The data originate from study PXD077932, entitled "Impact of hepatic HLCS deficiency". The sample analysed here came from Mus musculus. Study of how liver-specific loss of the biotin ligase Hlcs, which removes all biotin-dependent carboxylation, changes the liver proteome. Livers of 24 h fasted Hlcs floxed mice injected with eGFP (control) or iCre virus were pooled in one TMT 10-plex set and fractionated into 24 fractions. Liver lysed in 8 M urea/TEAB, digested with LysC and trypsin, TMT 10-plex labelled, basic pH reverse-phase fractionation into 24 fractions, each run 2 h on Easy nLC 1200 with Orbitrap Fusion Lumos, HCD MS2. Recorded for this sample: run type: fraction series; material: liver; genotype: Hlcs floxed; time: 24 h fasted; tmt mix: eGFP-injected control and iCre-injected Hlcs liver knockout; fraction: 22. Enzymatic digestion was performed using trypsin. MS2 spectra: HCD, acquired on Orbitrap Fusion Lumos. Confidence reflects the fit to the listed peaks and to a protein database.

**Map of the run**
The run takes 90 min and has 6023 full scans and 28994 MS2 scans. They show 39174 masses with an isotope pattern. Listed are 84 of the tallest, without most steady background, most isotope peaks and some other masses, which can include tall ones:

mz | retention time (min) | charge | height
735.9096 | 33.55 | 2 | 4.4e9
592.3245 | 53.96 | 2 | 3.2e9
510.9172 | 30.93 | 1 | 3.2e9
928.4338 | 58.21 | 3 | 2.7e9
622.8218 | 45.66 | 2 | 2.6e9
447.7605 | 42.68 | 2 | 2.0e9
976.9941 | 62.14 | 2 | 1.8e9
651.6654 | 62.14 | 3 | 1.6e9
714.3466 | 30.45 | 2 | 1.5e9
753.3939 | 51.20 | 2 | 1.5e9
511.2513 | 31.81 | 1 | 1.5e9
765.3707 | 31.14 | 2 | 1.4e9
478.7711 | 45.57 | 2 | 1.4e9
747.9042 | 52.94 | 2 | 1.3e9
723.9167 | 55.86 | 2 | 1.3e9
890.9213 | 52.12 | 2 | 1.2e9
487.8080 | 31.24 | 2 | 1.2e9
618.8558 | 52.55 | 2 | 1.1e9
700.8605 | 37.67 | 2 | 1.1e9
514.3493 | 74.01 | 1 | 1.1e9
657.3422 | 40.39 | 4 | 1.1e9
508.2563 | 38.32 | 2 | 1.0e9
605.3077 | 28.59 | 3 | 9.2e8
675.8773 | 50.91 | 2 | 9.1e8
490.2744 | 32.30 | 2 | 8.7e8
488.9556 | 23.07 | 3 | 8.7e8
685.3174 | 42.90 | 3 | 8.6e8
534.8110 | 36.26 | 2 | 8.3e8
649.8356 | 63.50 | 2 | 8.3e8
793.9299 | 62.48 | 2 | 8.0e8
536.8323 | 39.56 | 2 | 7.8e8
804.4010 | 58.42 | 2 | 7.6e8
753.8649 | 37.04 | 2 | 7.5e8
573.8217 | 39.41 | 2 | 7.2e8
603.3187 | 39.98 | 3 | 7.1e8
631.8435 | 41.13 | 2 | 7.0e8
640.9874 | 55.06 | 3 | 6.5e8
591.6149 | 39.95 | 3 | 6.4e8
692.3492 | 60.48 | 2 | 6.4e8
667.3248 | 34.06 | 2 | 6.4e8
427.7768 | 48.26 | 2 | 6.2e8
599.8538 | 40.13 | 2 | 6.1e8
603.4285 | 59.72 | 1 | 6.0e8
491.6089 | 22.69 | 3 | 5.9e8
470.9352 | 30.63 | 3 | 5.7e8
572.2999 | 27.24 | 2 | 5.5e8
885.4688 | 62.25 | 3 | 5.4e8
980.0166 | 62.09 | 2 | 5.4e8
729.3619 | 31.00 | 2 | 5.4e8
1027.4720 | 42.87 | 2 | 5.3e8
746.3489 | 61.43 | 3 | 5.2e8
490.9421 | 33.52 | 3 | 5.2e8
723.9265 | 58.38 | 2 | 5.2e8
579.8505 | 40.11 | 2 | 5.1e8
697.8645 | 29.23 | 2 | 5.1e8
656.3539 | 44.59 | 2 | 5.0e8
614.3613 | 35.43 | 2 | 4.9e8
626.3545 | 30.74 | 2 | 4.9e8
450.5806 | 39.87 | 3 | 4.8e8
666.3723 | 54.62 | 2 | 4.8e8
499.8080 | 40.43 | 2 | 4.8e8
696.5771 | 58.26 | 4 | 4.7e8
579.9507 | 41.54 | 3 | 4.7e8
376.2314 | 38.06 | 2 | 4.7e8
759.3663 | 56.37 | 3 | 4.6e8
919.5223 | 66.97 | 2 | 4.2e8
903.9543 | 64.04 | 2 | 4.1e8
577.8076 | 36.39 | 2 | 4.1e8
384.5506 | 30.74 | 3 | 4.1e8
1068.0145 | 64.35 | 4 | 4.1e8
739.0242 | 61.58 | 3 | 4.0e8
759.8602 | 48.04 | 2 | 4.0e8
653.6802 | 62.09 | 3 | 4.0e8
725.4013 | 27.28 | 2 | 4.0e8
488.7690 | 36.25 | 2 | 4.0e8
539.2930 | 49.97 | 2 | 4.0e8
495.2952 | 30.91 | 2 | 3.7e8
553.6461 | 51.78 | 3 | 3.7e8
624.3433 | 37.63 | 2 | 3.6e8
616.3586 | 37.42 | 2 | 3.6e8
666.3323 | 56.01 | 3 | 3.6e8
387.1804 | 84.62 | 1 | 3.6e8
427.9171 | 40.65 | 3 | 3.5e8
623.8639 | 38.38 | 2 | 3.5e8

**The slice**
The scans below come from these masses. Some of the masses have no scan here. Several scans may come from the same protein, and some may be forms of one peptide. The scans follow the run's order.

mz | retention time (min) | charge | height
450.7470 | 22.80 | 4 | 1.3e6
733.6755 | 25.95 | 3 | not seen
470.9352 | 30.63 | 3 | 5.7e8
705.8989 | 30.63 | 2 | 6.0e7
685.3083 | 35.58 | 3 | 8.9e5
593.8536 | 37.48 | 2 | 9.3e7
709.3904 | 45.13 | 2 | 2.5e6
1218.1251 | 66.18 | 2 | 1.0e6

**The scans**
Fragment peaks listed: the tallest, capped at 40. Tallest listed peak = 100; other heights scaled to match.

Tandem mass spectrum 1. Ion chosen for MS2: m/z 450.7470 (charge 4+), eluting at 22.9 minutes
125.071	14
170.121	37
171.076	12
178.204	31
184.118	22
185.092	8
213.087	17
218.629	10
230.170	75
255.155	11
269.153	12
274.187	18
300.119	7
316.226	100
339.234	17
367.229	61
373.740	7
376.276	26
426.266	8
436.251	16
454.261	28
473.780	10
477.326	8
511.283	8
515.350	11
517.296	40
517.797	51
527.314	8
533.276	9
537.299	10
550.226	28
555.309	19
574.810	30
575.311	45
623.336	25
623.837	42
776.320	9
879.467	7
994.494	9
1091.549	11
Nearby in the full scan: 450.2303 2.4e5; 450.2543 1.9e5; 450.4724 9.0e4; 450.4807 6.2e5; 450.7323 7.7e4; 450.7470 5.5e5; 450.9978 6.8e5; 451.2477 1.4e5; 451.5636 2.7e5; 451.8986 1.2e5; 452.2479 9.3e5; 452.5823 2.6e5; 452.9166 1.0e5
Assigned peaks:
- 376.276: y1 +K(tmt)
- 316.226: y3^2 +VR
- 373.740: y4^2 +D
- 473.780: y6^2 +AE
- 517.296: y7^2 +S
- 574.810: y8^2 +D
- 623.336: y9^2 +P
- 367.229: b1 +(tmt)-H
- 184.118: b1^2
- 454.261: b2 +S
- 555.309: b3 +T
- 515.350: y2-NH3
- 436.251: b2-H2O
- 218.629: b2-H2O^2
- 537.299: b3-H2O
- 269.153: b3-H2O^2
- 339.234: a1
- 426.266: a2
- 527.314: a3
- 185.092: int(PD-CO)
- 213.087: int(PD)
- 300.119: int(PDS)
- 230.170: tag ion
- 517.797: y7^2 iso1
Peptide: (tmt)-HSTPDSAEDVRK(tmt) (almost certain)
From: Alpha-2-HS-glycoprotein (Ahsg, P29699)

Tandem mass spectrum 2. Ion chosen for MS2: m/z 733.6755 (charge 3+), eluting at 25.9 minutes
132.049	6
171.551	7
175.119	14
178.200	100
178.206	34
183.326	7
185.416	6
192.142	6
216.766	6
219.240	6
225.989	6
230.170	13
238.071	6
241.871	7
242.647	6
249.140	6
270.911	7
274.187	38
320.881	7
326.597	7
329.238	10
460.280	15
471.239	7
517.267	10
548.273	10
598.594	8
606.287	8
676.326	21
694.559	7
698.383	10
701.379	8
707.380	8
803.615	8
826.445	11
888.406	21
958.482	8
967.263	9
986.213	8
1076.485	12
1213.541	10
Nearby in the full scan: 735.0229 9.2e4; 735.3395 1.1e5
Assigned peaks:
- 175.119: y1 +R
- 274.187: y2 +V
- 676.326: y6
- 888.406: y8 +PD
- 1076.485: y10 +ST
- 1213.541: y11 +H
- 329.238: b1 +(tmt)-V
- 460.280: b2 +M
- 698.383: b4 +HT
- 826.445: b5 +Q
- 230.170: tag ion
Peptide: (tmt)-VMHTQC(cam)HSTPDSAEDVR (almost certain)
From: Alpha-2-HS-glycoprotein (Ahsg, P29699)

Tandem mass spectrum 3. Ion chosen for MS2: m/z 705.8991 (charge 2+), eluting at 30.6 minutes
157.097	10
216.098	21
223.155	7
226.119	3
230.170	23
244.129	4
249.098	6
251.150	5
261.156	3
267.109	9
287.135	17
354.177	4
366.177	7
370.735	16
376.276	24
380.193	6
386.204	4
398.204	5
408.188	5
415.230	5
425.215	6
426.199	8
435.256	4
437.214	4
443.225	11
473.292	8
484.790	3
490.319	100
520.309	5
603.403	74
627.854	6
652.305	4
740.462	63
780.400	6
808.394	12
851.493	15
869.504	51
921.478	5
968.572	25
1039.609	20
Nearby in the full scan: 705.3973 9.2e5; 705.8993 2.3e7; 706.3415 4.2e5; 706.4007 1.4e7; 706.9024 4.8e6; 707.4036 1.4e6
Assigned peaks:
- 376.276: y1 +K(tmt)
- 490.319: y2 +N
- 603.403: y3 +I
- 740.462: y4 +H
- 869.504: y5 +E
- 435.256: y5^2
- 968.572: y6 +V
- 484.790: y6^2
- 1039.609: y7 +A
- 520.309: y7^2
- 627.854: y9^2 +SQ
- 157.097: b2 +GV
- 244.129: b3 +S
- 443.225: b5 +QA
- 808.394: b8 +VEH
- 921.478: b9 +I
- 473.292: y2-NH3
- 851.493: y5-H2O
- 226.119: b3-H2O
- 354.177: b4-H2O
- 425.215: b5-H2O
- 426.199: b5-NH3
- 415.230: a5
- 780.400: a8
- 216.098: int(SQ)
- 223.155: int(HI-CO)
- 249.098: int(EH-H2O)
- 251.150: int(HI)
- 267.109: int(EH)
- 287.135: int(SQA)
- 366.177: int(VEH)
- 380.193: int(EHI)
- 386.204: int(VSQA)
- 437.214: int(AVEH)
- 230.170: tag ion
Peptide: GVSQAVEHINK(tmt) (almost certain)
From: Alpha-enolase (Eno1, P17182)

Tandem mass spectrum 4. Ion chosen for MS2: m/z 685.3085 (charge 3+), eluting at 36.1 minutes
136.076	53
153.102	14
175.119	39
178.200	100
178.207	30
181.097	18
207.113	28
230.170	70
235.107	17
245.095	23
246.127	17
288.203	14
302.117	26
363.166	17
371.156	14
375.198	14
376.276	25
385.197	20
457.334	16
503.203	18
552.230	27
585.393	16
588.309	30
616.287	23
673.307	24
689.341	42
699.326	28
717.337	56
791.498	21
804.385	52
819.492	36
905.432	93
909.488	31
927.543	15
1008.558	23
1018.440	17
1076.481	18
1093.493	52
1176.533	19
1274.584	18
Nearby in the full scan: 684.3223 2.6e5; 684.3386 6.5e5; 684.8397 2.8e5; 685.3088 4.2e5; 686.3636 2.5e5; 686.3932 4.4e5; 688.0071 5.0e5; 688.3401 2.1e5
Assigned peaks:
- 175.119: y1 +R
- 375.198: y3 +AE
- 588.309: y5 +NV
- 804.385: y7 +SE
- 905.432: y8 +T
- 1093.493: y10 +GM
- 503.203: b4
- 616.287: b5 +L
- 717.337: b6 +T
- 1018.440: b9 +PM(ox)G
- 1176.533: y11-CH4SO
- 699.326: b6-H2O
- 689.341: a6
- 302.117: int(PM(ox)G)
Peptide: ARDC(cam)LTPM(ox)GMTSENVAER (highly likely); or ARDC(cam)LTP(ox)MGMTSENVAER (less likely)
From: 3-ketoacyl-CoA thiolase A, peroxisomal (Acaa1a, Q921H8)

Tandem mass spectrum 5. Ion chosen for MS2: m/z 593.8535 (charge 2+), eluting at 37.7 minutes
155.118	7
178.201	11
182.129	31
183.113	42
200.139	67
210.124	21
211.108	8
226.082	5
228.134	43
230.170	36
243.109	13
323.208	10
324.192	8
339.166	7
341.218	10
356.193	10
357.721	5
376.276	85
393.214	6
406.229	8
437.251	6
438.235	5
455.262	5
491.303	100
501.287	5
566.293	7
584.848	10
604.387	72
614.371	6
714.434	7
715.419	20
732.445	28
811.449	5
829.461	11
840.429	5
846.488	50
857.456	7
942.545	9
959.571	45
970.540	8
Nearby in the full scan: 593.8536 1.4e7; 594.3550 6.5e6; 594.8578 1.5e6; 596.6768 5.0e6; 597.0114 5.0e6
Assigned peaks:
- 376.276: y1 +K(tmt)
- 491.303: y2 +D
- 604.387: y3 +I
- 732.445: y4 +Q
- 846.488: y5 +N
- 959.571: y6 +L
- 228.134: b2 +QV
- 341.218: b3 +L
- 455.262: b4 +N
- 714.434: y4-H2O
- 715.419: y4-NH3
- 357.721: y4-H2O^2
- 829.461: y5-NH3
- 942.545: y6-NH3
- 210.124: b2-H2O
- 211.108: b2-NH3
- 323.208: b3-H2O
- 324.192: b3-NH3
- 437.251: b4-H2O
- 438.235: b4-NH3
- 566.293: b5-NH3
- 200.139: a2
- 584.848: prec-H2O^2
- 243.109: int(NQ)
- 356.193: int(LNQ)
- 230.170: tag ion
Peptide: QVLNQIDK(tmt) (almost certain)
From: Alpha-2-HS-glycoprotein (Ahsg, P29699)

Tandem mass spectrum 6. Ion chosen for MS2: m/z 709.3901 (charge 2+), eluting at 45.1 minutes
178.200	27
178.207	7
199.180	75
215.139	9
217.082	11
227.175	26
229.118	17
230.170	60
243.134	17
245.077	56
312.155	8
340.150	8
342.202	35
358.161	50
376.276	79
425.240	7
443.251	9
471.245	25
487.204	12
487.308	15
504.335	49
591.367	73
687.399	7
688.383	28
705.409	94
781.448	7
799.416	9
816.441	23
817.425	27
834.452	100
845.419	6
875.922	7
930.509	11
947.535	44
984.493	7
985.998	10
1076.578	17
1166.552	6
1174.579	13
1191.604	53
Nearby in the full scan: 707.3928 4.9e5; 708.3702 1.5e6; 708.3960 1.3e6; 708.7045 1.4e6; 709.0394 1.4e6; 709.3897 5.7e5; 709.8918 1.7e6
Assigned peaks:
- 376.276: y1 +K(tmt)
- 504.335: y2 +Q
- 591.367: y3 +S
- 705.409: y4 +N
- 834.452: y5 +E
- 947.535: y6 +L
- 1076.578: y7 +E
- 1191.604: y8 +D
- 227.175: b2 +LI
- 342.202: b3 +D
- 471.245: b4 +E
- 487.308: y2-NH3
- 687.399: y4-H2O
- 688.383: y4-NH3
- 816.441: y5-H2O
- 817.425: y5-NH3
- 930.509: y6-NH3
- 1174.579: y8-NH3
- 199.180: a2
- 443.251: a4
- 215.139: int(EL-CO)
- 217.082: int(DE-CO)
- 229.118: int(ID)
- 243.134: int(EL)
- 245.077: int(DE)
- 340.150: int(IDE-H2O)
- 358.161: int(IDE)
- 487.204: int(DELE)
- 230.170: tag ion
Peptide: LIDELENSQK(tmt) (almost certain)
From: Kinesin-like protein KIF21A (Kif21a, Q9QXL2)

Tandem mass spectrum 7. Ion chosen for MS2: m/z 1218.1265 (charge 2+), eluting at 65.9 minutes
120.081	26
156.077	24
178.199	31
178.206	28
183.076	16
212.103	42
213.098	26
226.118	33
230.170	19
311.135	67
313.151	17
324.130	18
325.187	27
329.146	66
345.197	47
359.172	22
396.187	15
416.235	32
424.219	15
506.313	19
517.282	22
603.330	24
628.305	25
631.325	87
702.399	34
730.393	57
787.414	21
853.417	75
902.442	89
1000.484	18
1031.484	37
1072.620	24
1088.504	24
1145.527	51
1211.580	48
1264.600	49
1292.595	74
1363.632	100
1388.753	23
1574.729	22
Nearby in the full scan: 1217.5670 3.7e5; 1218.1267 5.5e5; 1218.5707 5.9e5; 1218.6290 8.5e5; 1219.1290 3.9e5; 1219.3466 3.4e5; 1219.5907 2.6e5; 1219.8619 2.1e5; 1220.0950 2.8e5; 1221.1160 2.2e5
Assigned peaks: no assignments
Peptide: no confident match

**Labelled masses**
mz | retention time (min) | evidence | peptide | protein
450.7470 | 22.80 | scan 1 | (tmt)-HSTPDSAEDVRK(tmt) | Ahsg
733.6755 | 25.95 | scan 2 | (tmt)-VMHTQC(cam)HSTPDSAEDVR | Ahsg
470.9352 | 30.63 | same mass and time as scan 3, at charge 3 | GVSQAVEHINK(tmt) | Eno1
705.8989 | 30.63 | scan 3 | GVSQAVEHINK(tmt) | Eno1
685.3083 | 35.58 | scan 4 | ARDC(cam)LTPM(ox)GMTSENVAER (site uncertain) | Acaa1a
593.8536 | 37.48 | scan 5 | QVLNQIDK(tmt) | Ahsg
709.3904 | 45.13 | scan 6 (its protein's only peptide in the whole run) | LIDELENSQK(tmt) | Kif21a (rests on one peptide)
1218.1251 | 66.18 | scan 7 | unassigned | -

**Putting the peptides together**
- Scans 1, 2 and 5: 3 peptides of Alpha-2-HS-glycoprotein (Ahsg, P29699). These scans cover residues 58-65 and 127-144 of its 345 residues.